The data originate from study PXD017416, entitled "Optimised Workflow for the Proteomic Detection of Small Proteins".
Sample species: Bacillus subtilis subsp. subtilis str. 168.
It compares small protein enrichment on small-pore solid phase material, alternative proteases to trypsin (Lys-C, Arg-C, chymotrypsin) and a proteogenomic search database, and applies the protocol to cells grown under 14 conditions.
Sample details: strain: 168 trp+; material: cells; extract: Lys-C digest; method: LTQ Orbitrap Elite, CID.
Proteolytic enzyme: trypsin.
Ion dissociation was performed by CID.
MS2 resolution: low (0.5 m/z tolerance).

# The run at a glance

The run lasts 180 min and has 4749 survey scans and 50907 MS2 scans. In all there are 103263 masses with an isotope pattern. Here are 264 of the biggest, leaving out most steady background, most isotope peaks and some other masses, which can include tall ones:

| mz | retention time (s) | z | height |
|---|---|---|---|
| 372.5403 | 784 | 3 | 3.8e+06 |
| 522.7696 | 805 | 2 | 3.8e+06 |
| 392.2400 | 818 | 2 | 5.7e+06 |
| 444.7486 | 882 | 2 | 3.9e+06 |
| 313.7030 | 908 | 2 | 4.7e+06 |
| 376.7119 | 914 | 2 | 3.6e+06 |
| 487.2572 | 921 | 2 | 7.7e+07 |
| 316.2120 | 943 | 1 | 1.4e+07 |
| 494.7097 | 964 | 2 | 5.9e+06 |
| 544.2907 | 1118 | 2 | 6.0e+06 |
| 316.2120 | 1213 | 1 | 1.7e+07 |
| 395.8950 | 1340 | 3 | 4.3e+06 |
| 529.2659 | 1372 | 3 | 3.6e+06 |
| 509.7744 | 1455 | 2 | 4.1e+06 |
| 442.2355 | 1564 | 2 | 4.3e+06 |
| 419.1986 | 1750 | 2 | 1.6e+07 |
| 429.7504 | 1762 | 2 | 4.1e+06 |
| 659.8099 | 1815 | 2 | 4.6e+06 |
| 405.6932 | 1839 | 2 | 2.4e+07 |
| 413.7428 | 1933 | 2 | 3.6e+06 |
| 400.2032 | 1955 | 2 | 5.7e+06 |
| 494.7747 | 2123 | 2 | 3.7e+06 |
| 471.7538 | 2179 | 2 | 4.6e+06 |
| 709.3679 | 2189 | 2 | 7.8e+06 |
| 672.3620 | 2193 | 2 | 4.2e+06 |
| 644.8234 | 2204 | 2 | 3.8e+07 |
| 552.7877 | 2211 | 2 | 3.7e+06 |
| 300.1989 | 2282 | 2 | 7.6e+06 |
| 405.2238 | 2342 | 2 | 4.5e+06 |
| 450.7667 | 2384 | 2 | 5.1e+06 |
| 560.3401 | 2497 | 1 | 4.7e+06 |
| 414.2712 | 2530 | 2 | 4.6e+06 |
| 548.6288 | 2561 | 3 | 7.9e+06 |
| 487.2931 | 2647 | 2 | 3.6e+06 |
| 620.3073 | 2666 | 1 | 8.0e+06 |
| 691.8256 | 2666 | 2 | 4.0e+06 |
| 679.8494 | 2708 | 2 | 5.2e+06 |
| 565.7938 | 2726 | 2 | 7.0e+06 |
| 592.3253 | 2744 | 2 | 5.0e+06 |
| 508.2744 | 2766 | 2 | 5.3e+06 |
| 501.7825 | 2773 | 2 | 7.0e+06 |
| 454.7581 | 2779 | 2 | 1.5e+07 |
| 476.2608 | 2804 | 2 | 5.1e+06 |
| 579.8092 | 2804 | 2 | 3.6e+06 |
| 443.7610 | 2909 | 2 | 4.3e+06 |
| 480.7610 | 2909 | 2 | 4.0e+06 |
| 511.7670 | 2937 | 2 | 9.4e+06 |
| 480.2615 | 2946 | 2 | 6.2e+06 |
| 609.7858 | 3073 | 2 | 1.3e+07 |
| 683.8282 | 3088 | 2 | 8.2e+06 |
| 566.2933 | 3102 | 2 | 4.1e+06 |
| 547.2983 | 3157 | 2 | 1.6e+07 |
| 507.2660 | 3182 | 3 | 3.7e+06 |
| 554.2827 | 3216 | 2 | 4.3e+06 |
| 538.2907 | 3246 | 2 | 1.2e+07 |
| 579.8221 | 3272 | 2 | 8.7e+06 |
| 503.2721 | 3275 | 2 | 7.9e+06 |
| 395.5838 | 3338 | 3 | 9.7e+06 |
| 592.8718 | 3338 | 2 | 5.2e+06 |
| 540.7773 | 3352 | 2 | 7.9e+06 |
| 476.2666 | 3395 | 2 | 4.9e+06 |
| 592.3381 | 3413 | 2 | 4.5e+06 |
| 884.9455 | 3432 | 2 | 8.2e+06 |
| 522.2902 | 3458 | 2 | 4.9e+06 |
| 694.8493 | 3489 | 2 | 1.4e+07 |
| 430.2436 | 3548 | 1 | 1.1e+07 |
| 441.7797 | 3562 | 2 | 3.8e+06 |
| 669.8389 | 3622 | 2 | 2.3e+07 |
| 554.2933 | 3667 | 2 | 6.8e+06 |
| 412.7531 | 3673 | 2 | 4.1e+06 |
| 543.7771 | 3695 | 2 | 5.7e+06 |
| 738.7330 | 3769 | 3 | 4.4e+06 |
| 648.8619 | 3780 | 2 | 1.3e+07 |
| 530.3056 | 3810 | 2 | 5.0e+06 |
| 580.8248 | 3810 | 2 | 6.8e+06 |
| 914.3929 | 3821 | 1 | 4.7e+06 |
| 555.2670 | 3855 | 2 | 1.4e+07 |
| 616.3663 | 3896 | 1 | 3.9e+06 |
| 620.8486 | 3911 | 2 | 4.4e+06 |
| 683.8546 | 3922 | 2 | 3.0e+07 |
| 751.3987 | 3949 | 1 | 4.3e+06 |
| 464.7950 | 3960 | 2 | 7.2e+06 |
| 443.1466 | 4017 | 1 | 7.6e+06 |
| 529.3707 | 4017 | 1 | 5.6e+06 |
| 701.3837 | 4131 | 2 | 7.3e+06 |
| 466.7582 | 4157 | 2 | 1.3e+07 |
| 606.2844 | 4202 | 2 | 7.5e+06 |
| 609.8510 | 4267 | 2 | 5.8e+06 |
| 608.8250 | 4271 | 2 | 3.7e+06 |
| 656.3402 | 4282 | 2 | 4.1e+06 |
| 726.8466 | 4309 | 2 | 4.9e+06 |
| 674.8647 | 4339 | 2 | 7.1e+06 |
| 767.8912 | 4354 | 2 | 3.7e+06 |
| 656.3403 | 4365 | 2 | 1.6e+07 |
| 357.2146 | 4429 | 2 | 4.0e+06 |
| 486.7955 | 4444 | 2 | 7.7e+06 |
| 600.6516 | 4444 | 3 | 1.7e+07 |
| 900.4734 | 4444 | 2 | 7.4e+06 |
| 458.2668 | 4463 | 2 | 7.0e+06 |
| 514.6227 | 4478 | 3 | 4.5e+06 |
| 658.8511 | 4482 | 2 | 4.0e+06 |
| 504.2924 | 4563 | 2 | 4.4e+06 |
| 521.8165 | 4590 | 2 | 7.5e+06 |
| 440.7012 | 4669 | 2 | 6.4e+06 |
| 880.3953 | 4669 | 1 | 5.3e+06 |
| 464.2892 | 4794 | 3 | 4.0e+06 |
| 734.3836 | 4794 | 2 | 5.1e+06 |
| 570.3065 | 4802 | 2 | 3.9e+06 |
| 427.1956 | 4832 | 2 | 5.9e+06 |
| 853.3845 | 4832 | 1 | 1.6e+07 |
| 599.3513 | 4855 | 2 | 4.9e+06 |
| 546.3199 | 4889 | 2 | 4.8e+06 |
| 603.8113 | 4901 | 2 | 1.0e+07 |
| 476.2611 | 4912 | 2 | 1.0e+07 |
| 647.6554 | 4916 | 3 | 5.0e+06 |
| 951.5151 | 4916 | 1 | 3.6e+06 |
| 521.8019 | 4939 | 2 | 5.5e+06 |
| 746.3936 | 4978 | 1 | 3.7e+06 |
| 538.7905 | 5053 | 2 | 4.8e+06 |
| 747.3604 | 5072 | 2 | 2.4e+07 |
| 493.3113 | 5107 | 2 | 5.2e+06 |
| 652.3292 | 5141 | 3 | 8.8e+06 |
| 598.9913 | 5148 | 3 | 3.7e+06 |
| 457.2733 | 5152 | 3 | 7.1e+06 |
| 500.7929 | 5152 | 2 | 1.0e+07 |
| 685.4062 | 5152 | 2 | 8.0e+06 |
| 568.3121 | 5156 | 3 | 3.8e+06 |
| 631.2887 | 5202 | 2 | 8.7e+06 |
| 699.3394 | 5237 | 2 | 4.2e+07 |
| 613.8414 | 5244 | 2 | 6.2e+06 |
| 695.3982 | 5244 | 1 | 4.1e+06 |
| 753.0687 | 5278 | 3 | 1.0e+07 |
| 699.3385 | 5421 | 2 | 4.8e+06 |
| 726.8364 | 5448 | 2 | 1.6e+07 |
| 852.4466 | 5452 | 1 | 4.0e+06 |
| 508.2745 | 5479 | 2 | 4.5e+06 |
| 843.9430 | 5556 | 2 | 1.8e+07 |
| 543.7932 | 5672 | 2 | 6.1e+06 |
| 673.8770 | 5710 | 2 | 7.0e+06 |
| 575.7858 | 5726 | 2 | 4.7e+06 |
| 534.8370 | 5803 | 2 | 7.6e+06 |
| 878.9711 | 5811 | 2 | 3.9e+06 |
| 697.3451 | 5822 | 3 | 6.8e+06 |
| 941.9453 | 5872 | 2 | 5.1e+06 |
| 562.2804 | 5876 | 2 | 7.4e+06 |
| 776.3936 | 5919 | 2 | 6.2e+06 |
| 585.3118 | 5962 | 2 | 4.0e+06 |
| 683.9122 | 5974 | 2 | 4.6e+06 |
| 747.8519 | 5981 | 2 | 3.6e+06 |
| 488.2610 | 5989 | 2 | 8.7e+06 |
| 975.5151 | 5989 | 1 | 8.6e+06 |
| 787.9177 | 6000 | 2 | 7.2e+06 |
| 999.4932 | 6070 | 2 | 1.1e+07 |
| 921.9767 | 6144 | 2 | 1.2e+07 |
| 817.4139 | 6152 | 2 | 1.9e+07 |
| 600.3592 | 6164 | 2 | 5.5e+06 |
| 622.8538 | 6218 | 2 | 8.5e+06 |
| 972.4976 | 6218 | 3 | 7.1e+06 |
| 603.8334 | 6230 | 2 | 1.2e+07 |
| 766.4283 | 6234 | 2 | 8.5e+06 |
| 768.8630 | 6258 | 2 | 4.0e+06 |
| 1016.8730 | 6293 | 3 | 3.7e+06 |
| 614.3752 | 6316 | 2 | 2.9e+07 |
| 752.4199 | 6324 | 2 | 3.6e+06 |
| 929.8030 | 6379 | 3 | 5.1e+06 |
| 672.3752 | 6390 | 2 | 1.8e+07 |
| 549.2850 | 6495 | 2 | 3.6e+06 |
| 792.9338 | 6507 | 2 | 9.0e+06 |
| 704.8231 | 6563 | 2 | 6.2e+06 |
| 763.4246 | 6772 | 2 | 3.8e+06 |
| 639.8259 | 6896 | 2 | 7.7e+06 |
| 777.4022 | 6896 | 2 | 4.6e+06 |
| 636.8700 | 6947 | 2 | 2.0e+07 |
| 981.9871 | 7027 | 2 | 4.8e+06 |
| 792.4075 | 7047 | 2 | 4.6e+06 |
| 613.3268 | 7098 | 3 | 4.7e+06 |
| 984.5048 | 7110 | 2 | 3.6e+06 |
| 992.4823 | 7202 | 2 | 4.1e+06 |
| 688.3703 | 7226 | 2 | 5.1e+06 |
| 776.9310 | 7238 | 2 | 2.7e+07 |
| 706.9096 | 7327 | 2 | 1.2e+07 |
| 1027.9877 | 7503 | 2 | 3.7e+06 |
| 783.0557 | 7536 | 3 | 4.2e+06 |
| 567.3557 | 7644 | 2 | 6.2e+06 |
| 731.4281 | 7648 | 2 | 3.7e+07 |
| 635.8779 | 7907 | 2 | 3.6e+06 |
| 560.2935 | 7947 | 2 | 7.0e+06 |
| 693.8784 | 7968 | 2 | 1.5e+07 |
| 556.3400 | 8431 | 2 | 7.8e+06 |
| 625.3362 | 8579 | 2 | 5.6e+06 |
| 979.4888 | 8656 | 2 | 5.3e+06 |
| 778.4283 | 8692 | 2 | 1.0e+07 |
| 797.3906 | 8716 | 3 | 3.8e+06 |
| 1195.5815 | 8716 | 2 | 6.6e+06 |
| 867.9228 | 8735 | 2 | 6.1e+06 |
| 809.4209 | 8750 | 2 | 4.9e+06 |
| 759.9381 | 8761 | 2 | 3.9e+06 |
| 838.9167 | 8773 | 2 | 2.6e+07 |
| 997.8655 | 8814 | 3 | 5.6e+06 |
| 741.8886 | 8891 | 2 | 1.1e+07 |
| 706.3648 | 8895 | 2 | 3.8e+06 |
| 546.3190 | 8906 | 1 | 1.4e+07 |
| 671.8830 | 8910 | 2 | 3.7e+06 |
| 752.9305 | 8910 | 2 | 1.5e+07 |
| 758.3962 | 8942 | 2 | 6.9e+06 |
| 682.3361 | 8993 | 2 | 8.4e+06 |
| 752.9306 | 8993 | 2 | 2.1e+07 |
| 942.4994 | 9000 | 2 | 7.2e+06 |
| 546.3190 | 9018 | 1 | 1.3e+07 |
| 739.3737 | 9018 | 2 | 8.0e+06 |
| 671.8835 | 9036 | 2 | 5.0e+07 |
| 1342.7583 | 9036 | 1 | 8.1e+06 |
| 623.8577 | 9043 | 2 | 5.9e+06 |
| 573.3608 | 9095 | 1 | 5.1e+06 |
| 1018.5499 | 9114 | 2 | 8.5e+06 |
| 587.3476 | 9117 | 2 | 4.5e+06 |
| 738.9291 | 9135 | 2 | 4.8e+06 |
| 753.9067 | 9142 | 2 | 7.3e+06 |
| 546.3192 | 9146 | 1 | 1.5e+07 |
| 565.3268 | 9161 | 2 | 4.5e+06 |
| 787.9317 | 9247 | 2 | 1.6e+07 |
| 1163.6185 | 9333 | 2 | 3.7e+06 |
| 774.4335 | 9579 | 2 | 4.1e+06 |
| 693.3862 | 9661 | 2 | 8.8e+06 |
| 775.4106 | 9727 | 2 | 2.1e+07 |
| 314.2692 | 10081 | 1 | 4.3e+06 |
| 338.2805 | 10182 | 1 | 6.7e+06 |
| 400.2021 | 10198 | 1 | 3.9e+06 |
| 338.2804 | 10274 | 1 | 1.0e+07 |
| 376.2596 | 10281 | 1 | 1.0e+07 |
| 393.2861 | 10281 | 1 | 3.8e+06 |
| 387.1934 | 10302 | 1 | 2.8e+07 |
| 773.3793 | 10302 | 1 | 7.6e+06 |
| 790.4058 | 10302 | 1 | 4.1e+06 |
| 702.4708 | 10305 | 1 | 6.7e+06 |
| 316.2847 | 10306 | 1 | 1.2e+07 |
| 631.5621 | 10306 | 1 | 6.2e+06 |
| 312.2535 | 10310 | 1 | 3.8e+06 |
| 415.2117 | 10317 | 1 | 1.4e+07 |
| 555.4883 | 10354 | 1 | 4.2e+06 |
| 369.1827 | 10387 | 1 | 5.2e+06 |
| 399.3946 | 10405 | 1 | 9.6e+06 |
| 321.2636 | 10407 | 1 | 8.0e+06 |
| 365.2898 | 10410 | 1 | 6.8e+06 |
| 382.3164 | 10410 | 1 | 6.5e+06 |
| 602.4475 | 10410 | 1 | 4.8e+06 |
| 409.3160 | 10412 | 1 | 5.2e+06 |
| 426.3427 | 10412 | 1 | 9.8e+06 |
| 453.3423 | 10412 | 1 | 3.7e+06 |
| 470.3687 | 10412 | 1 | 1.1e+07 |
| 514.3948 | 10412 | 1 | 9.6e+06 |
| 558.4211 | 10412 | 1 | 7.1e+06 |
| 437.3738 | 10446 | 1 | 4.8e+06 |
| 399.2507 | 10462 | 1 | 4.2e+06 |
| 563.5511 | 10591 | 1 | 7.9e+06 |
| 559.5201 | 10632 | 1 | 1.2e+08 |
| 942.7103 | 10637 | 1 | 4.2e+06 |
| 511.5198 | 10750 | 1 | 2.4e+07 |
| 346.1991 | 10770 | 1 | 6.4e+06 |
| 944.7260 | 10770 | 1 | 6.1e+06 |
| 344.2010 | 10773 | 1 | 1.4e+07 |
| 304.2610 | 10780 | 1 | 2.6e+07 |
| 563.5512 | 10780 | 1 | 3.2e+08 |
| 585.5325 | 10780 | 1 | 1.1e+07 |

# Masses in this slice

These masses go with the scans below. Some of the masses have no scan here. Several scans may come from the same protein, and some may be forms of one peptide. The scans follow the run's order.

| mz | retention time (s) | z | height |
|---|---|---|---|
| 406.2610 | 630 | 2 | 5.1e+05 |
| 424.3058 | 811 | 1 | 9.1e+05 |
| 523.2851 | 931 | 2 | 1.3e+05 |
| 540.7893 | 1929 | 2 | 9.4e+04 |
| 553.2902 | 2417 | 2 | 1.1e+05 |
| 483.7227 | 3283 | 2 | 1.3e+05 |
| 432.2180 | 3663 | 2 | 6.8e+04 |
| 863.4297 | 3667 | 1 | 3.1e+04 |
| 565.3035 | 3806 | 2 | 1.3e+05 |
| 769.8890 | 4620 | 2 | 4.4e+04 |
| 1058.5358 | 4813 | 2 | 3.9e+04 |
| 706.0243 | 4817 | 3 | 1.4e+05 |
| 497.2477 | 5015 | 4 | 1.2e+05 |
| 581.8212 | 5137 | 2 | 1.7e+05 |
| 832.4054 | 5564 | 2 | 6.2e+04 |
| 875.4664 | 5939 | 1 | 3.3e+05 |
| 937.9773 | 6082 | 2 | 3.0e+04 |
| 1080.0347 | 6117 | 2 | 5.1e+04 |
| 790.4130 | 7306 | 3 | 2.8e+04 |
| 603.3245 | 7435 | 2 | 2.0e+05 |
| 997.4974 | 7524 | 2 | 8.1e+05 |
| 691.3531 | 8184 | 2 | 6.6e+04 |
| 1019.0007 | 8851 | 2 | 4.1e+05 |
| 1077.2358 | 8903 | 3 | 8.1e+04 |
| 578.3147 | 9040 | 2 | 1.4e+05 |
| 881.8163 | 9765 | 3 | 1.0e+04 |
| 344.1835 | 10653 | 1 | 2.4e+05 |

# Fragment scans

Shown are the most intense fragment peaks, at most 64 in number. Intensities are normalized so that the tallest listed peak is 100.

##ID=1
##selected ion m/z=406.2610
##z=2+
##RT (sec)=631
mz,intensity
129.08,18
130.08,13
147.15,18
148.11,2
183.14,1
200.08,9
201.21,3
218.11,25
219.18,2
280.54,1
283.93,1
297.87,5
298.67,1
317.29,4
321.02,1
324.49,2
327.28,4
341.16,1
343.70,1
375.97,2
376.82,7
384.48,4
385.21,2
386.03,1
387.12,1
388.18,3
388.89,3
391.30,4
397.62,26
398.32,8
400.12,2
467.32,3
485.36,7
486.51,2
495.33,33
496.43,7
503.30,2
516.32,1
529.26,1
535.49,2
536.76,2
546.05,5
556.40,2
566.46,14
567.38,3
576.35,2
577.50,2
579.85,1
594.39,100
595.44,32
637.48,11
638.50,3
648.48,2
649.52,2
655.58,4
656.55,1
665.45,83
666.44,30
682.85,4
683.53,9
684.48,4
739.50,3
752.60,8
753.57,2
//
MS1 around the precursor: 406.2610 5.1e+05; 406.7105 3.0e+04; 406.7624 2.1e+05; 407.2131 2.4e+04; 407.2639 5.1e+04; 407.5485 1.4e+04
Annotation: 147.15 -> y1 +K, 218.11 -> y2 +A, 317.29 -> y3 +V, 485.36 -> y5 +PA, 655.58 -> y7 +VA, 327.28 -> b3 +RVA, 495.33 -> b5 +PA, 594.39 -> b6 +V, 665.45 -> b7 +A, 200.08 -> y2-H2O, 576.35 -> b6-H2O, 648.48 -> b7-NH3, 566.46 -> a6, 129.08 -> a1 or y1-H2O, 637.48 -> a7 or y7-H2O, 397.62 -> precursor-H2O²⁺, 486.51 -> y5 iso1, 496.43 -> b5 iso1, 595.44 -> b6 iso1, 656.55 -> y7 iso1, 666.44 -> b7 iso1
Potential peptides: {"RVAPAVAK": "99%"}

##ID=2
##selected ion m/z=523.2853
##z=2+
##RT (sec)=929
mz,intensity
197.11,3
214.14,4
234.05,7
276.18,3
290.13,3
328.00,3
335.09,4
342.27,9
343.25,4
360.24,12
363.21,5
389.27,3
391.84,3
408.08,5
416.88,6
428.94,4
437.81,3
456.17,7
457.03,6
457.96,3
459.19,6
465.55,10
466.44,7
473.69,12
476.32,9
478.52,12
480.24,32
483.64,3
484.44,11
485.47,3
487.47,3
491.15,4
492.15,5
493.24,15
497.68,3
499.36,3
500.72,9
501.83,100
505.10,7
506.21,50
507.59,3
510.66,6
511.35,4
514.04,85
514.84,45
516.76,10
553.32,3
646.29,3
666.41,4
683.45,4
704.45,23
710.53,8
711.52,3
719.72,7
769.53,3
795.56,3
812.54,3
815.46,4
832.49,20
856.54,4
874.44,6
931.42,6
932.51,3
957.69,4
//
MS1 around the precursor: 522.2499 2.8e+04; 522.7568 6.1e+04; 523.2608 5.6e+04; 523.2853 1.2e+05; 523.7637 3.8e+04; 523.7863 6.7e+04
Annotation: 363.21 -> y3 +ESK, 476.32 -> y4 +L, 704.45 -> y6 +GK(+43.01), 832.49 -> y7 +Q, 473.69 -> y8²⁺ +N, 214.14 -> b2 +VN, 342.27 -> b3 +Q, 683.45 -> b6 +GK(+43.01)L, 812.54 -> b7 +E, 815.46 -> y7-NH3, 197.11 -> b2-NH3, 553.32 -> b5-NH3, 666.41 -> b6-NH3, 514.04 -> precursor-H2O²⁺
Potential peptides: {"VNQGK(+43.01)LESK": "80%"}

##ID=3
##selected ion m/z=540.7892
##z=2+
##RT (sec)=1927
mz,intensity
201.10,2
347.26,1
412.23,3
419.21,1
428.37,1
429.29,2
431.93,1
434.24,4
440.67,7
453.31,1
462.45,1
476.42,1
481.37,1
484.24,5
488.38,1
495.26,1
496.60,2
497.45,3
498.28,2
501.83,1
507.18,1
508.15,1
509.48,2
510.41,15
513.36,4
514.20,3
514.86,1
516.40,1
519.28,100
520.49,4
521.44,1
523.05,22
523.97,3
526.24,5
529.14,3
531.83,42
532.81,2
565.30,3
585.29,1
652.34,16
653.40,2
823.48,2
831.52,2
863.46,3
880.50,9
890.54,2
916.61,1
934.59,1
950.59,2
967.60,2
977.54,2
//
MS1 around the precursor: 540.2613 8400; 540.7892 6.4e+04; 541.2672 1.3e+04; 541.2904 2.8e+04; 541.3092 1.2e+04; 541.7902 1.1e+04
Annotation: 434.24 -> y4, 565.30 -> y5 +M, 652.34 -> y6 +S, 880.50 -> y8 +GK(+43.01), 440.67 -> y8²⁺, 967.60 -> y9 +S, 484.24 -> y9²⁺, 863.46 -> y8-NH3, 412.23 -> b4-NH3, 531.83 -> precursor-H2O²⁺, 653.40 -> y6 iso1
Potential peptides: {"LSGK(+43.01)SMSSIK": "90%"}

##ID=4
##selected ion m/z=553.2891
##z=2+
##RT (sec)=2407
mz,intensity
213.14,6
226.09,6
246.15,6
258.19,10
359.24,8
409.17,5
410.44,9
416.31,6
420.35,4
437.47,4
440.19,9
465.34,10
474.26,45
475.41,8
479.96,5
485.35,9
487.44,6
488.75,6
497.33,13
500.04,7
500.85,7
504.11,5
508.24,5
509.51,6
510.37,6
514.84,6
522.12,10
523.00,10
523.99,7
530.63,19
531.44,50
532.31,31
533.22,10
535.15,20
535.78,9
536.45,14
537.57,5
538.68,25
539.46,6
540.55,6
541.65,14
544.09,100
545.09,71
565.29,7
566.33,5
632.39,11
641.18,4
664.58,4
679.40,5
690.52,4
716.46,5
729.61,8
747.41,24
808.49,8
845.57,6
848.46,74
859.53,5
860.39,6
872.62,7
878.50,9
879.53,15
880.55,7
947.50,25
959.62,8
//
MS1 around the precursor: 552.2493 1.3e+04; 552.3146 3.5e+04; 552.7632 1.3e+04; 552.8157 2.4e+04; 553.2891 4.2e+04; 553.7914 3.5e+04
Annotation: 246.15 -> y2 +VK, 416.31 -> y4 +GI, 632.39 -> y6 +SE, 747.41 -> y7 +D, 848.46 -> y8 +T, 947.50 -> y9 +V, 258.19 -> b3 +SAV, 474.26 -> b5 +TD, 860.39 -> b9, 959.62 -> b10 +V, 465.34 -> y9-H2O²⁺, 359.24 -> b4 or y3, 544.09 -> precursor-H2O²⁺, 475.41 -> b5 iso1
Potential peptides: {"SAVTDSEGIVK": "99%"}

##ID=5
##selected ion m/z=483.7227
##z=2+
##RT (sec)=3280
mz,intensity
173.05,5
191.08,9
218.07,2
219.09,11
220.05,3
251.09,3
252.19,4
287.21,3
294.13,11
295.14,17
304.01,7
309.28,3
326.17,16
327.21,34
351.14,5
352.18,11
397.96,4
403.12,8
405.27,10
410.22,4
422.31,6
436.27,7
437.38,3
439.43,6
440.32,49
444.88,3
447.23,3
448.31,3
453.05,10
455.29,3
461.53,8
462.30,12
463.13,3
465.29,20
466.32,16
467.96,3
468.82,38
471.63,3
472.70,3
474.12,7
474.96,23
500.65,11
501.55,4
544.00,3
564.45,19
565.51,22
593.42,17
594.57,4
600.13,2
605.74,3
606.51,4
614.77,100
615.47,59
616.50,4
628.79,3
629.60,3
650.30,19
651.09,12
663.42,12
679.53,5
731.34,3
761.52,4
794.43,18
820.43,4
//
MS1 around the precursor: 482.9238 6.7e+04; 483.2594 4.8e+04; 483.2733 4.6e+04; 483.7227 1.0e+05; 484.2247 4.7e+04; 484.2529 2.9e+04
Annotation: 218.07 -> y2 +AK, 436.27 -> y4 +SM, 564.45 -> y5 +Q, 663.42 -> y6 +V, 794.43 -> y7 +M, 173.05 -> b1 +(+43.01)-E, 304.01 -> b2 +M, 403.12 -> b3 +V, 820.43 -> b7, 731.34 -> b6-H2O, 474.96 -> precursor-H2O²⁺
Potential peptides: {"(+43.01)-EMVQSMAK": "40%"}

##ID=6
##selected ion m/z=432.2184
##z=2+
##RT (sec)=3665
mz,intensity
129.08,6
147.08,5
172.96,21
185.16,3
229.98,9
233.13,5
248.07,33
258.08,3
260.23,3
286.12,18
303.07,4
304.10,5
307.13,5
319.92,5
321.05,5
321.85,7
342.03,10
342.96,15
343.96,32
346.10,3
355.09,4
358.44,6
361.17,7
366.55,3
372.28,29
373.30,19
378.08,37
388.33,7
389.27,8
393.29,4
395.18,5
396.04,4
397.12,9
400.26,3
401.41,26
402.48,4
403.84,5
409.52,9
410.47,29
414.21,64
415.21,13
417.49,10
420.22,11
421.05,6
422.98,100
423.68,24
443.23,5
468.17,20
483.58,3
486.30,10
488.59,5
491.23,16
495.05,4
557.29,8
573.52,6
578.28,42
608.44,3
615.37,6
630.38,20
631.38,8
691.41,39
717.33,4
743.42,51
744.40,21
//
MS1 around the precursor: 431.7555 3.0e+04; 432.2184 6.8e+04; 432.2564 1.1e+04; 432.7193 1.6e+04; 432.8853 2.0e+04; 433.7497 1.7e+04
Annotation: 147.08 -> y1 +K, 307.13 -> y2 +C(+57.02), 378.08 -> y3 +A, 491.23 -> y4 +I, 578.28 -> y5 +S, 691.41 -> y6 +L, 172.96 -> b1 +(+43.01)-E, 286.12 -> b2 +L, 486.30 -> b4 +SI, 557.29 -> b5 +A, 717.33 -> b6 +C(+57.02), 129.08 -> y1-H2O, 361.17 -> y3-NH3, 355.09 -> b3-H2O, 468.17 -> b4-H2O, 258.08 -> a2, 422.98 -> precursor-H2O²⁺
Potential peptides: {"(+43.01)-ELSIAC(+57.02)K": "90%"}

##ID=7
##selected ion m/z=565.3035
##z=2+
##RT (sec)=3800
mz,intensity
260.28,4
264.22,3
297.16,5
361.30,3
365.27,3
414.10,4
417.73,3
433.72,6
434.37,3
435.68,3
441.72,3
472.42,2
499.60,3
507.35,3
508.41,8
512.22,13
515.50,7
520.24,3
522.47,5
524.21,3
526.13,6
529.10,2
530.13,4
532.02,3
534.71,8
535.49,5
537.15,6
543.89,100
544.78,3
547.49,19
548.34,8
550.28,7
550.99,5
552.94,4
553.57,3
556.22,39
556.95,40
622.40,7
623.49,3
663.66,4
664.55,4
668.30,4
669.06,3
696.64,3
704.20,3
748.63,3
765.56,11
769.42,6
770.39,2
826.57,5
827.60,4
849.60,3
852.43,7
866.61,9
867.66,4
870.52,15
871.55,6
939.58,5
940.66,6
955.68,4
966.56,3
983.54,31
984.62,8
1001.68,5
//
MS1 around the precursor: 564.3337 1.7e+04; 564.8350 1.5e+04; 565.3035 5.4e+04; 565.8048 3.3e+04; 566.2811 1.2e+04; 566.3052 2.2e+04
Annotation: 260.28 -> y2 +LK, 361.30 -> y3 +T, 508.41 -> y4 +F, 664.55 -> y5 +R, 765.56 -> y6 +T, 866.61 -> y7 +T, 264.22 -> b2 +(+43.01)-GY, 365.27 -> b3 +T, 622.40 -> b5 +TR, 769.42 -> b6 +F, 870.52 -> b7 +T, 983.54 -> b8 +L, 849.60 -> y7-NH3, 852.43 -> b7-H2O, 966.56 -> b8-NH3, 556.22 -> precursor-H2O²⁺, 623.49 -> b5 iso1, 770.39 -> b6 iso1, 867.66 -> y7 iso1, 871.55 -> b7 iso1, 984.62 -> b8 iso1
Potential peptides: {"(+43.01)-GYTTRFTLK": "85%"}

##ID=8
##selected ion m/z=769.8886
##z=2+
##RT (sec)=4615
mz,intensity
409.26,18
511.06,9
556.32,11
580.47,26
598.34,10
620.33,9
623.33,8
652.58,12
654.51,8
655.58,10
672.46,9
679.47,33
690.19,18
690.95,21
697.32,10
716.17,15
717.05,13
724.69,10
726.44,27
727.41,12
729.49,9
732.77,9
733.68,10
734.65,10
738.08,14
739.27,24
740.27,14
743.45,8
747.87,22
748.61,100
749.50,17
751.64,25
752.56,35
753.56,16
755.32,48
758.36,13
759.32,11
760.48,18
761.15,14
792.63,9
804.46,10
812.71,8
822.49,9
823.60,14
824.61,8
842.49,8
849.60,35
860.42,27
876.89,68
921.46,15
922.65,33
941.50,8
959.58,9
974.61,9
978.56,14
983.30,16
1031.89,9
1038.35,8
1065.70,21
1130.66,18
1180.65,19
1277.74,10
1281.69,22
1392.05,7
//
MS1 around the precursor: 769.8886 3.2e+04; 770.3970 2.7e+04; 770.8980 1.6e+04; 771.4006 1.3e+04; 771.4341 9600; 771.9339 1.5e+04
Relative to scan 4, this peptide measures about 433.20 Da heavier. The peaks in common include that scan's b9 and b10. Moved by the same mass: scan 4's y2 to 679.47 (y5 here), y4 to 849.60 (y7 here), y6 to 1065.70 (y9 here), y7 to 1180.65 (y10 here), y8 to 1281.69 (y11 here).
Annotation: 409.26 -> y3 +FDK, 580.47 -> y4 +K(+43.01), 679.47 -> y5 +V, 792.63 -> y6 +I, 849.60 -> y7 +G, 978.56 -> y8 +E, 1065.70 -> y9 +S, 1180.65 -> y10 +D, 1281.69 -> y11 +T, 690.95 -> y12²⁺ +V, 726.44 -> y13²⁺ +A, 860.42 -> b9, 959.58 -> b10 +V, 1130.66 -> b11 +K(+43.01), 1277.74 -> b12 +F, 842.49 -> b9-H2O, 941.50 -> b10-H2O, 761.15 -> precursor-H2O²⁺
Potential peptides: {"SAVTDSEGIVK(+43.01)FDK": "90%"}

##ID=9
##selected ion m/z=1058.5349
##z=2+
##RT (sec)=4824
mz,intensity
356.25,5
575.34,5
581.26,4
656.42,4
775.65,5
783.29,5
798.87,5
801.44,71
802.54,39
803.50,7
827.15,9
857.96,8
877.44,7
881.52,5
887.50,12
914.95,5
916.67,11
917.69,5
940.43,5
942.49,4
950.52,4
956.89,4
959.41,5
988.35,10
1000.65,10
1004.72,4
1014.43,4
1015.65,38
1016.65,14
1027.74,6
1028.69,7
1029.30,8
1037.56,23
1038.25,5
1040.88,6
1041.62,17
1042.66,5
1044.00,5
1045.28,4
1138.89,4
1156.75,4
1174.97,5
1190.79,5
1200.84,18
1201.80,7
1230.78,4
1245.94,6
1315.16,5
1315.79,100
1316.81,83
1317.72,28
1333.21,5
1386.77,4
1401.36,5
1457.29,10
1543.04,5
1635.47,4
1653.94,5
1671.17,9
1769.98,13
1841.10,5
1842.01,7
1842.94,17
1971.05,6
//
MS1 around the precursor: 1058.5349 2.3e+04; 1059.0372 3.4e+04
Annotation: 575.34 -> y5, 801.44 -> y7 +PE, 916.67 -> y8 +D, 1015.65 -> y9 +V, 1842.94 -> y17, 887.50 -> b9, 1000.65 -> b10 +I, 1200.84 -> b12 +TV, 1315.79 -> b13 +D, 1671.17 -> b16 +PEE, 1769.98 -> b17 +V, 1841.10 -> b18 +A, 1653.94 -> b16-NH3, 827.15 -> b16-H2O²⁺, 802.54 -> y7 iso1, 917.69 -> y8 iso1, 1016.65 -> y9 iso1, 1201.80 -> b12 iso1, 1316.81 -> b13 iso1, 1842.01 -> b18 iso1
Potential peptides: {"AAMETGVARITVDPEEVAEK": "99%"}

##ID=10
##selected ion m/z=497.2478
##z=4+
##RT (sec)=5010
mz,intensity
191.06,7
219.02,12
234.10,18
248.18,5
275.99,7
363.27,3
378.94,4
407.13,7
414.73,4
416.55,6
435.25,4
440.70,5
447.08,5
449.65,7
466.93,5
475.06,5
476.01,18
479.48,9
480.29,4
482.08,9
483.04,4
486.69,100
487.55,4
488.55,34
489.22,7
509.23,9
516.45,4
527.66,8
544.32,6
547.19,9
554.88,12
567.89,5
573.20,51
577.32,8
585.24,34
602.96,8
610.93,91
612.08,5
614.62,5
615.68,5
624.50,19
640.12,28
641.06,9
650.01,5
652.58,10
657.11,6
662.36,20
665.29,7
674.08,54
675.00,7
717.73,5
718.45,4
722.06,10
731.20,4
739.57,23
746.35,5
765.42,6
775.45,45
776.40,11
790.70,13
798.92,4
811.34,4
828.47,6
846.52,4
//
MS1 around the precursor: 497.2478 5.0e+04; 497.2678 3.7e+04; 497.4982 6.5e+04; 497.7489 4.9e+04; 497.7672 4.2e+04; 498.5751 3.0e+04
Annotation: 234.10 -> y2 +SK, 509.23 -> y4 +C(+57.02)D, 640.12 -> y5 +M, 722.06 -> y12²⁺, 790.70 -> y13²⁺ +H, 573.20 -> y14³⁺ +H, 610.93 -> y15³⁺ +L, 407.13 -> b3 +(+43.01)-LLH, 544.32 -> b4 +H, 567.89 -> b9²⁺, 624.50 -> b10²⁺ +I, 674.08 -> b11²⁺ +V, 739.57 -> b12²⁺ +M, 585.24 -> b14³⁺ +C(+57.02)D, 746.35 -> b6-H2O, 641.06 -> y5 iso1
Potential peptides: {"(+43.01)-LLHHYGVRDIVMC(+57.02)DSK": "80%"}

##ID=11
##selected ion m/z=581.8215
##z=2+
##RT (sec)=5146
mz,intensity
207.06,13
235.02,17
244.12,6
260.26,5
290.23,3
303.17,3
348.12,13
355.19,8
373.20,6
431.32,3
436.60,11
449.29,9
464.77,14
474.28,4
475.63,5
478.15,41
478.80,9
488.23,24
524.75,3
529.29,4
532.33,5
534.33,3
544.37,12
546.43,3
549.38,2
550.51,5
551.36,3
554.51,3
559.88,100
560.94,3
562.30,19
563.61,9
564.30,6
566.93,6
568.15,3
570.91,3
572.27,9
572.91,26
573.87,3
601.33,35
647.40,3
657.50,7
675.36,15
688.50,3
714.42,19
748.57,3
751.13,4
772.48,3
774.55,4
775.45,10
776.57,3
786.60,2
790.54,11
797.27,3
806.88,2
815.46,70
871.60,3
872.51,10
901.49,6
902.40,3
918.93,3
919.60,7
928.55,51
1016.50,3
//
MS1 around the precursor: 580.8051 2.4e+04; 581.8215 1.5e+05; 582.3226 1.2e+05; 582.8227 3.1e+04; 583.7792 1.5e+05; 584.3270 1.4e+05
Annotation: 244.12 -> y2 +PK, 373.20 -> y3 +E, 488.23 -> y4 +D, 601.33 -> y5 +L, 714.42 -> y6 +L, 815.46 -> y7 +T, 928.55 -> y8 +I, 464.77 -> y8²⁺, 546.43 -> y9²⁺ +Y, 235.02 -> b2 +AY, 348.12 -> b3 +I, 449.29 -> b4 +T, 562.30 -> b5 +L, 675.36 -> b6 +L, 790.54 -> b7 +D, 919.60 -> b8 +E, 1016.50 -> b9 +P, 355.19 -> y3-H2O, 431.32 -> b4-H2O, 544.37 -> b5-H2O, 657.50 -> b6-H2O, 772.48 -> b7-H2O, 901.49 -> b8-H2O, 207.06 -> a2, 534.33 -> a5, 647.40 -> a6, 572.91 -> precursor-H2O²⁺, 902.40 -> b8-H2O iso1
Potential peptides: {"AYITLLDEPK": "99%"}

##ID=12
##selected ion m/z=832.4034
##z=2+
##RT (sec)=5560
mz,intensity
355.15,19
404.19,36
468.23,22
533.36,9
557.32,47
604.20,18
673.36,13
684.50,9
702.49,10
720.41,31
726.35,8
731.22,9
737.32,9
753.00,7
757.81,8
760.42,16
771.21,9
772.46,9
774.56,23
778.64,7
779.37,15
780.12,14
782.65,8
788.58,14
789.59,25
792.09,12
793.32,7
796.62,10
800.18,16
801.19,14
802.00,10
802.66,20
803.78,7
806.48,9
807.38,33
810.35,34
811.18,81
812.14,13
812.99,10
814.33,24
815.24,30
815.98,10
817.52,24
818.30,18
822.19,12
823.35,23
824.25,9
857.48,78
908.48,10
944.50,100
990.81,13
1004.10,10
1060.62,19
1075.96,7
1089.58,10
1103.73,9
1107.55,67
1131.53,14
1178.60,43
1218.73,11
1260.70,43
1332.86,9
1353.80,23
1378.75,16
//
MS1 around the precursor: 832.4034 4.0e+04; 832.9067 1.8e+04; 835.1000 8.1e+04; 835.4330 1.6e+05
Annotation: 404.19 -> y3 +PC(+57.02)K, 533.36 -> y4 +E, 604.20 -> y5 +A, 760.42 -> y7 +GV, 857.48 -> y8 +P, 944.50 -> y9 +S, 1107.55 -> y10 +Y, 1178.60 -> y11 +A, 1378.75 -> y13 +SL, 557.32 -> b5, 720.41 -> b6 +Y, 807.38 -> b7 +S, 1060.62 -> b10 +PGV, 1131.53 -> b11 +A, 1260.70 -> b12 +E, 1089.58 -> y10-H2O, 355.15 -> b3-H2O, 468.23 -> b4-H2O, 823.35 -> precursor-H2O²⁺
Potential peptides: {"(+57.02)-DLSLAYSPGVAEPC(+57.02)K": "70%"}

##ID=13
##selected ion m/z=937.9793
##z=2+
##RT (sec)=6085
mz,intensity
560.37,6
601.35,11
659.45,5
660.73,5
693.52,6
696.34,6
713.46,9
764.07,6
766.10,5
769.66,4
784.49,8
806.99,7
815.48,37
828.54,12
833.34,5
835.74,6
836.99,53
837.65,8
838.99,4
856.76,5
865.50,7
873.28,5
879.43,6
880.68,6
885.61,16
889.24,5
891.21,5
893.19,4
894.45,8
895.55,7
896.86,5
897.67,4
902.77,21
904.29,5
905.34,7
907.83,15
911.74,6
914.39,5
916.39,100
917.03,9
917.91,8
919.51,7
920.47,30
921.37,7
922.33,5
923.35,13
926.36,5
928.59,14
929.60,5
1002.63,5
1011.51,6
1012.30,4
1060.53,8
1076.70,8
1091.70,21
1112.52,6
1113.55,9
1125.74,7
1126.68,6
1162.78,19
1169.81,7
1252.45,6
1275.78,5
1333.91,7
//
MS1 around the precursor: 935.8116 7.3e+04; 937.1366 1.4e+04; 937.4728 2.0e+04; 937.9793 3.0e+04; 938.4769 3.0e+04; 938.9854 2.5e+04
Compared with scan 11, this peptide measures about 712.32 Da heavier. Shared peaks include scan 11's y5, y7 and y8. Shifted by that mass: that scan's b3 to 1060.53 (b9 here).
Annotation: 601.35 -> y5, 815.48 -> y7 +TL, 928.59 -> y8 +I, 1091.70 -> y9 +Y, 1162.78 -> y10 +A, 836.99 -> y14²⁺, 713.46 -> b6, 784.49 -> b7 +A, 1060.53 -> b9 +YI, 885.61 -> y15-H2O²⁺, 696.34 -> b6-NH3, 919.51 -> a8, 929.60 -> y8 iso1
Potential peptides: {"SDPNQK(+43.01)AYITLLDEPK": "85%"}

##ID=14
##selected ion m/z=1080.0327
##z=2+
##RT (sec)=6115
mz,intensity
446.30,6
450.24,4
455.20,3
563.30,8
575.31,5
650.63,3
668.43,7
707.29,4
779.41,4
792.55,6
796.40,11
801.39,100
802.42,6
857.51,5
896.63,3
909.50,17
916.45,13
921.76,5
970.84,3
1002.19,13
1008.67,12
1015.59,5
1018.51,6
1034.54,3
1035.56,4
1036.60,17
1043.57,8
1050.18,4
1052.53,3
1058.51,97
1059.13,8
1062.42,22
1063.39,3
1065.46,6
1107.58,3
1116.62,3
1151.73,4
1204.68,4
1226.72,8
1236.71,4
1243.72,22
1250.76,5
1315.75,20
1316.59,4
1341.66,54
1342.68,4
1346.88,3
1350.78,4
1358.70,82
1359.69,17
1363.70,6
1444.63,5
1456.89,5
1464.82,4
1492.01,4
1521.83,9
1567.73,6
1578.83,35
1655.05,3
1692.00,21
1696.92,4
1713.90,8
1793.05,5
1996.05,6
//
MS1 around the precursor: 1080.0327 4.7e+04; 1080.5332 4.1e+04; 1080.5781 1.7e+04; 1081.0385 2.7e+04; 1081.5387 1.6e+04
Annotation: 446.30 -> y4, 575.31 -> y5 +E, 801.39 -> y7 +PE, 916.45 -> y8 +D, 1456.89 -> y13, 1043.57 -> b10, 1243.72 -> b12 +TV, 1358.70 -> b13 +D, 1226.72 -> b12-NH3, 1341.66 -> b13-NH3, 1567.73 -> b15-NH3, 1996.05 -> b19-NH3, 802.42 -> y7 iso1, 1342.68 -> b13-NH3 iso1, 1359.69 -> b13 iso1
Potential peptides: {"(+43.01)-AAMETGVARITVDPEEVAEK": "30%"}

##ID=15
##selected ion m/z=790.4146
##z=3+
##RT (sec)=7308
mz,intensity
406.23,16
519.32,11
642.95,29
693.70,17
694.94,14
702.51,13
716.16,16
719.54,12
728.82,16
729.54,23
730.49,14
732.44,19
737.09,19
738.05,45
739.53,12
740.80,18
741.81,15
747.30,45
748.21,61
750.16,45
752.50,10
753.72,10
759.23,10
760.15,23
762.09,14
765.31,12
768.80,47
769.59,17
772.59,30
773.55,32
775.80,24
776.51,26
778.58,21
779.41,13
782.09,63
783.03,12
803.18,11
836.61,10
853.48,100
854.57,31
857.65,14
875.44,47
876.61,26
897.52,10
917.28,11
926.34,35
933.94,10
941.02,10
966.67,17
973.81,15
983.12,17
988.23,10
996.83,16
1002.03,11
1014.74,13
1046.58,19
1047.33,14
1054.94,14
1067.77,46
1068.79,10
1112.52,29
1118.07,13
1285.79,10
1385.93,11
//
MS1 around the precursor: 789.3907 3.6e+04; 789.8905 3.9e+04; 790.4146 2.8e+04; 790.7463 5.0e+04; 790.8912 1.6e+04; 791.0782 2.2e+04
Annotation: 406.23 -> y4, 519.32 -> y5 +I, 853.48 -> y8 +GNY, 966.67 -> y9 +L, 1067.77 -> y10 +T, 748.21 -> y15²⁺, 747.30 -> b7, 875.44 -> b8 +Q, 702.51 -> b14²⁺, 759.23 -> b15²⁺ +L, 926.34 -> b18²⁺ +GNY, 1046.58 -> b21²⁺ +IGA, 642.95 -> b13-H2O²⁺, 750.16 -> b15-H2O²⁺, 854.57 -> y8 iso1, 876.61 -> b8 iso1, 1068.79 -> y10 iso1
Potential peptides: {"QTIFSGIQPSGSVTLGNYIGAMK": "90%"}

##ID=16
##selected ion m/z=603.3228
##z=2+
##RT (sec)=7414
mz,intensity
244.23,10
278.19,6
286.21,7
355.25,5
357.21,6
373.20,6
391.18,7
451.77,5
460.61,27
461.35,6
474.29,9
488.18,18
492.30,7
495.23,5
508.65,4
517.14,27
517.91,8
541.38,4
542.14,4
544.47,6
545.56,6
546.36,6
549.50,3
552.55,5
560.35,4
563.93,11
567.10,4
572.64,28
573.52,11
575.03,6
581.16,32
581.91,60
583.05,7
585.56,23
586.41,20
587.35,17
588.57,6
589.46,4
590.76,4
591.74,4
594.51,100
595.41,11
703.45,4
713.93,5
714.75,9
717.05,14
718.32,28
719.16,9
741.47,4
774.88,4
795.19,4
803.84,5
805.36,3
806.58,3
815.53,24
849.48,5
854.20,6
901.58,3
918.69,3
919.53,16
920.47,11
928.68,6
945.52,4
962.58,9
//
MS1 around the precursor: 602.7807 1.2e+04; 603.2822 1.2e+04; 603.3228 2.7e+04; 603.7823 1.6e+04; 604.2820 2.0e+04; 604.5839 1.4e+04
Against scan 11, this peptide measures about 43.00 Da heavier. Recurring here: scan 11's y2, y4, y7 and y8. Moved by the same mass: scan 11's b2 to 278.19, b3 to 391.18, b4 to 492.30, b6 to 718.32, b8 to 962.58.
Annotation: 244.23 -> y2 +PK, 488.18 -> y4 +DE, 815.53 -> y7 +TLL, 928.68 -> y8 +I, 278.19 -> b2 +(+43.01)-AY, 391.18 -> b3 +I, 492.30 -> b4 +T, 718.32 -> b6 +LL, 962.58 -> b8 +DE, 355.25 -> y3-H2O, 474.29 -> b4-H2O, 594.51 -> precursor-H2O²⁺, 719.16 -> b6 iso1
Potential peptides: {"(+43.01)-AYITLLDEPK": "85%"}

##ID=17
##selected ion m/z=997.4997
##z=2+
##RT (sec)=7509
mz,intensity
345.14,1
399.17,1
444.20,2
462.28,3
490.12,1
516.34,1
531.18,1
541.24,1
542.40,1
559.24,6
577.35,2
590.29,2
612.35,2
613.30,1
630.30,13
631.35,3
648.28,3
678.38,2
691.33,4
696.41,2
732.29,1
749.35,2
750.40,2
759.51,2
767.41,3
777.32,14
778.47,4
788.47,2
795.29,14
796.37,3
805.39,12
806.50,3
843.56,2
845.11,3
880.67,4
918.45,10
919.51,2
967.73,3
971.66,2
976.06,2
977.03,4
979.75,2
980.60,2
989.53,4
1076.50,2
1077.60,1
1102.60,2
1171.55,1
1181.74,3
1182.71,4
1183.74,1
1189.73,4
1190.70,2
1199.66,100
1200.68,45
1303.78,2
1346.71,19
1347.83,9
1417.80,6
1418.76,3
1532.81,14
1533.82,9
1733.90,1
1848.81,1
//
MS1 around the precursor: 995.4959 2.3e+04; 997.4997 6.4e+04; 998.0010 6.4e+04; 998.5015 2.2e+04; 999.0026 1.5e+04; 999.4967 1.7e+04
Annotation: 590.29 -> y5, 691.33 -> y6 +T, 805.39 -> y7 +N, 918.45 -> y8 +L, 989.53 -> y9 +A, 1199.66 -> y11 +PI, 1346.71 -> y12 +F, 1417.80 -> y13 +A, 1532.81 -> y14 +D, 845.11 -> y16²⁺ +GV, 880.67 -> y17²⁺ +A, 462.28 -> b5, 577.35 -> b6 +D, 648.28 -> b7 +A, 795.29 -> b8 +F, 1076.50 -> b11 +PIA, 1189.73 -> b12 +L, 1303.78 -> b13 +N, 788.47 -> y7-NH3, 1181.74 -> y11-H2O, 1182.71 -> y11-NH3, 345.14 -> b4-H2O, 444.20 -> b5-H2O, 559.24 -> b6-H2O, 630.30 -> b7-H2O, 777.32 -> b8-H2O, 767.41 -> a8, 631.35 -> b7-H2O iso1, 778.47 -> b8-H2O iso1, 796.37 -> b8 iso1, 806.50 -> y7 iso1, 919.51 -> y8 iso1, 1077.60 -> b11 iso1, 1183.74 -> y11-NH3 iso1, 1190.70 -> b12 iso1, 1200.68 -> y11 iso1, 1347.83 -> y12 iso1, 1418.76 -> y13 iso1, 1533.82 -> y14 iso1
Potential peptides: {"SFAGVDAFPIALNTNDVDK": "99%"}

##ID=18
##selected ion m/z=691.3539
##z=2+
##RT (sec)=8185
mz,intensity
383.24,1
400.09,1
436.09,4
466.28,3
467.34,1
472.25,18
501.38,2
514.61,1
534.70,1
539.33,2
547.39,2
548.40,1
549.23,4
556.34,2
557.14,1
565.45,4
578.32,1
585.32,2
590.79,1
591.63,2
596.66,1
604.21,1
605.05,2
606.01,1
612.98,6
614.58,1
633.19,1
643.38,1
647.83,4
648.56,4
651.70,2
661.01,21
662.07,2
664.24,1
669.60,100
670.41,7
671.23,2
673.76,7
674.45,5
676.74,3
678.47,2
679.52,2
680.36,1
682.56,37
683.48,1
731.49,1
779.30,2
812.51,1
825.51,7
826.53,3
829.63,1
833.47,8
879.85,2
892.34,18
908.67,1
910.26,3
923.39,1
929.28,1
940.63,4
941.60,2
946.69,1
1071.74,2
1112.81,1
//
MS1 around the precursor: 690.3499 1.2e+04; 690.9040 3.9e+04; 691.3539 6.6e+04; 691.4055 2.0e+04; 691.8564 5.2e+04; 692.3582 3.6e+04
Annotation: 472.25 -> y4, 585.32 -> y5 +I, 833.47 -> y7 +FT, 436.09 -> b3 +(+43.01)-YND, 549.23 -> b4 +I, 910.26 -> b7 +FTI, 892.34 -> b7-H2O, 682.56 -> precursor-H2O²⁺
Potential peptides: {"(+43.01)-YNDIFTIPEVK": "30%"}

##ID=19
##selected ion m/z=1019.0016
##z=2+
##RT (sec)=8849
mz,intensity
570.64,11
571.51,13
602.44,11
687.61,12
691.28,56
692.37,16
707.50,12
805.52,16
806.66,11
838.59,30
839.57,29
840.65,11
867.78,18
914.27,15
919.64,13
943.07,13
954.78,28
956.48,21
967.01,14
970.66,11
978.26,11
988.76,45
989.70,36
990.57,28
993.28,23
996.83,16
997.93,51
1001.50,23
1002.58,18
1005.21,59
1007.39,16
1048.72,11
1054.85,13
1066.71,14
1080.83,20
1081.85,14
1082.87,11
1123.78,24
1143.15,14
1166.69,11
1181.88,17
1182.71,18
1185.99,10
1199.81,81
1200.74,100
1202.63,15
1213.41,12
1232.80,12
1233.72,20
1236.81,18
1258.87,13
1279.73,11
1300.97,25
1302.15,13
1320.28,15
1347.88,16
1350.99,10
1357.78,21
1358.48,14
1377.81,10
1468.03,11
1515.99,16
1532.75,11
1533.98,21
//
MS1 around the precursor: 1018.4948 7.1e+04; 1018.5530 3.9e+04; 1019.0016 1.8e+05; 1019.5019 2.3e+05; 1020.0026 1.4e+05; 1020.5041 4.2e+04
Annotation: none
Potential peptides: no peptide assigned

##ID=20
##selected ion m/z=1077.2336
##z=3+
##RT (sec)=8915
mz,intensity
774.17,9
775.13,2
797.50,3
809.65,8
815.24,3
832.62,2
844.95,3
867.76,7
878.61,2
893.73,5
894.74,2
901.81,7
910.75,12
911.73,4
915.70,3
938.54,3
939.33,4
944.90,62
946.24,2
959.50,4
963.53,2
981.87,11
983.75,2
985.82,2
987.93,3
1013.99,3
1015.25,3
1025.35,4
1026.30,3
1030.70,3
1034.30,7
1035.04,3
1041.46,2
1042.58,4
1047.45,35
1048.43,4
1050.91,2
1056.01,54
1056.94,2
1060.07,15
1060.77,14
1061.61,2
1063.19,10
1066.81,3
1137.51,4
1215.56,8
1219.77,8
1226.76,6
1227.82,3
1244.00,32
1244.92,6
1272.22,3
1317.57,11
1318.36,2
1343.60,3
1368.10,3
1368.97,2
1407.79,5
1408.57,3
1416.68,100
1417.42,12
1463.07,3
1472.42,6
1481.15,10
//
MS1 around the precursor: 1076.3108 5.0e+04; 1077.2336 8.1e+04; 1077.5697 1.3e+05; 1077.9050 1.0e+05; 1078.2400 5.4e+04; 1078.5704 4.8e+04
Annotation: 915.70 -> y7, 774.17 -> y12²⁺, 809.65 -> y13²⁺ +A, 844.95 -> y14²⁺ +A, 1215.56 -> y21²⁺, 1244.00 -> y22²⁺ +G, 1317.57 -> y23²⁺ +F, 1416.68 -> y25²⁺ +PT, 944.90 -> y25³⁺, 1481.15 -> y26²⁺ +E
Potential peptides: {"(+43.01)-LLEPTFGGVNLEDIAAPNC(+57.02)FIIEERLKK": "35%"}

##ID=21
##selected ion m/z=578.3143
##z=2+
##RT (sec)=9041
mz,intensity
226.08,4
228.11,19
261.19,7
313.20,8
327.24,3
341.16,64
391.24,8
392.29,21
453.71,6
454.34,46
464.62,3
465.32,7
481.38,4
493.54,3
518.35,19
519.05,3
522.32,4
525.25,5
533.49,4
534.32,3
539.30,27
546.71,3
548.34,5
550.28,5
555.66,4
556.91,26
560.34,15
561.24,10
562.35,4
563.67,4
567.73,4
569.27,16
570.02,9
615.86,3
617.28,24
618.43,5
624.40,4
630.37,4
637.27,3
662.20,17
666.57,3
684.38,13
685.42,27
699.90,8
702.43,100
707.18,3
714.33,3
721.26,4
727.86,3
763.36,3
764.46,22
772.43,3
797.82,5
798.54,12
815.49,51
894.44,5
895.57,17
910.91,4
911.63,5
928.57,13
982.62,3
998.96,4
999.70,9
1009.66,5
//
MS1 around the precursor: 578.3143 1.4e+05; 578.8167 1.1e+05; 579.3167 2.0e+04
Annotation: 261.19 -> y2 +NK, 392.29 -> y3 +M, 539.30 -> y4 +F, 702.43 -> y5 +Y, 815.49 -> y6 +I, 928.57 -> y7 +L, 999.70 -> y8 +A, 228.11 -> b2 +(+43.01)-IA, 341.16 -> b3 +L, 454.34 -> b4 +I, 617.28 -> b5 +Y, 764.46 -> b6 +F, 895.57 -> b7 +M, 1009.66 -> b8 +N, 522.32 -> y4-NH3, 684.38 -> y5-H2O, 685.42 -> y5-NH3, 982.62 -> y8-NH3, 313.20 -> a3, 569.27 -> precursor-H2O²⁺, 618.43 -> b5 iso1
Potential peptides: {"(+43.01)-IALIYFMNK": "90%"}

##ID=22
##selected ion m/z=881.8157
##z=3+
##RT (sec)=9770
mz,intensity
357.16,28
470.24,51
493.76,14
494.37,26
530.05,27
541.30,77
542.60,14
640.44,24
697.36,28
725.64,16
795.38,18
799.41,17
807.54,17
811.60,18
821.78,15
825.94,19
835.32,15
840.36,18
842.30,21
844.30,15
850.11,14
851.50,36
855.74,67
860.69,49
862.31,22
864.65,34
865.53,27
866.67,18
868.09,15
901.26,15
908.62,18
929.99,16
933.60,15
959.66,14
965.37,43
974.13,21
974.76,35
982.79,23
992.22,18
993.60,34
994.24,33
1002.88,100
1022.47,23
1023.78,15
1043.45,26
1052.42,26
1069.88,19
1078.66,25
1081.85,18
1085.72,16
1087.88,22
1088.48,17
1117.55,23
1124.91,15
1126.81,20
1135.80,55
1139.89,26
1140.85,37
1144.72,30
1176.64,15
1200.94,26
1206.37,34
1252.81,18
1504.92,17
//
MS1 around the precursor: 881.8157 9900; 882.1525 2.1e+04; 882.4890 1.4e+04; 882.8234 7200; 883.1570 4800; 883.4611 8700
Annotation: 494.37 -> y4, 807.54 -> y7 +NAQ, 908.62 -> y8 +T, 1022.47 -> y9 +N, 1504.92 -> y14, 974.13 -> y18²⁺, 1002.88 -> y19²⁺ +G, 1052.42 -> y20²⁺ +V, 1087.88 -> y21²⁺ +A, 1200.94 -> y23²⁺ +II, 357.16 -> b3 +(+43.01)-AEI, 470.24 -> b4 +I, 541.30 -> b5 +A, 640.44 -> b6 +V, 697.36 -> b7 +G, 1252.81 -> b12, 811.60 -> b16²⁺, 993.60 -> y19-H2O²⁺, 1078.66 -> y21-H2O²⁺
Potential peptides: {"(+43.01)-AEIIAVGSELLLGQIANTNAQFISK": "90%"}

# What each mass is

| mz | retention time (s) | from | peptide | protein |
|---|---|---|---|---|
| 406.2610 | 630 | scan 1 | RVAPAVAK | ytsJ |
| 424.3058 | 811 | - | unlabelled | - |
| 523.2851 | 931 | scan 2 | VNQGK(+43.01)LESK (uncertain) | ytsJ, if the peptide is right |
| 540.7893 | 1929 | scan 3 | LSGK(+43.01)SMSSIK | ytsJ |
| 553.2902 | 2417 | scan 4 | SAVTDSEGIVK | trpS |
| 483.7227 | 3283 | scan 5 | (+43.01)-EMVQSMAK (only a guess) | ytsJ, if the peptide is right |
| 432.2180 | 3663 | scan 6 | (+43.01)-ELSIAC(+57.02)K | cinA |
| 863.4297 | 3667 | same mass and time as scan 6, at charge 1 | (+43.01)-ELSIAC(+57.02)K | cinA |
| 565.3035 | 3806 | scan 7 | (+43.01)-GYTTRFTLK | ykqA |
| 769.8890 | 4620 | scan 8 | SAVTDSEGIVK(+43.01)FDK | trpS |
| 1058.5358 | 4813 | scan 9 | AAMETGVARITVDPEEVAEK | ytsJ |
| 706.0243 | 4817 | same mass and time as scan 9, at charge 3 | AAMETGVARITVDPEEVAEK | ytsJ |
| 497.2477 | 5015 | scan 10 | (+43.01)-LLHHYGVRDIVMC(+57.02)DSK (uncertain) | ytsJ, if the peptide is right |
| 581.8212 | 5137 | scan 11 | AYITLLDEPK | trpS |
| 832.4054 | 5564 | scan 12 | (+57.02)-DLSLAYSPGVAEPC(+57.02)K (uncertain) | ytsJ, if the peptide is right |
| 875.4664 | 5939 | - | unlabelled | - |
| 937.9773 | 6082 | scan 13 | SDPNQK(+43.01)AYITLLDEPK | trpS |
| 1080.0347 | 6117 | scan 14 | (+43.01)-AAMETGVARITVDPEEVAEK (only a guess) | ytsJ, if the peptide is right |
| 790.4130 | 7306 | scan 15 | QTIFSGIQPSGSVTLGNYIGAMK | trpS |
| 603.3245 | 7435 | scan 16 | (+43.01)-AYITLLDEPK | trpS |
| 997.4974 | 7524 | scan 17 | SFAGVDAFPIALNTNDVDK | ytsJ |
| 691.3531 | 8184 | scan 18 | (+43.01)-YNDIFTIPEVK (only a guess) | trpS, if the peptide is right |
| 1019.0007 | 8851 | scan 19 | unlabelled | - |
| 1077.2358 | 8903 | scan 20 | (+43.01)-LLEPTFGGVNLEDIAAPNC(+57.02)FIIEERLKK (only a guess) | ytsJ, if the peptide is right |
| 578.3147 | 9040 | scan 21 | (+43.01)-IALIYFMNK | ykqA |
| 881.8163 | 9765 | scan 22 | (+43.01)-AEIIAVGSELLLGQIANTNAQFISK | cinA |
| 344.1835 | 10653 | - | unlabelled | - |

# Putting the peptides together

- Scans 1, 3, 9 and 17: 4 peptides of Bifunctional malic/malolactic enzyme (ytsJ, O34962). These scans cover residues 97-115, 177-186, 370-377 and 382-401 of its 410 residues. Scans 2, 5, 10, 12, 14 and 20 may belong here too.
- Scans 4, 8, 11, 13, 15 and 16: 5 peptides of Tryptophan--tRNA ligase (trpS, P21656). These scans cover residues 3-25, 197-212 and 220-233 of its 330 residues. Scan 18 may belong here too.
- Scans 6 and 22: 2 peptides of Putative competence-damage inducible protein (cinA, P46323). These scans cover residues 7-31 and 266-272 of its 416 residues.
- Scans 7 and 21: 2 peptides of Putative gamma-glutamylcyclotransferase YkqA (ykqA, P39759). These scans cover residues 93-101 and 162-170 of its 277 residues.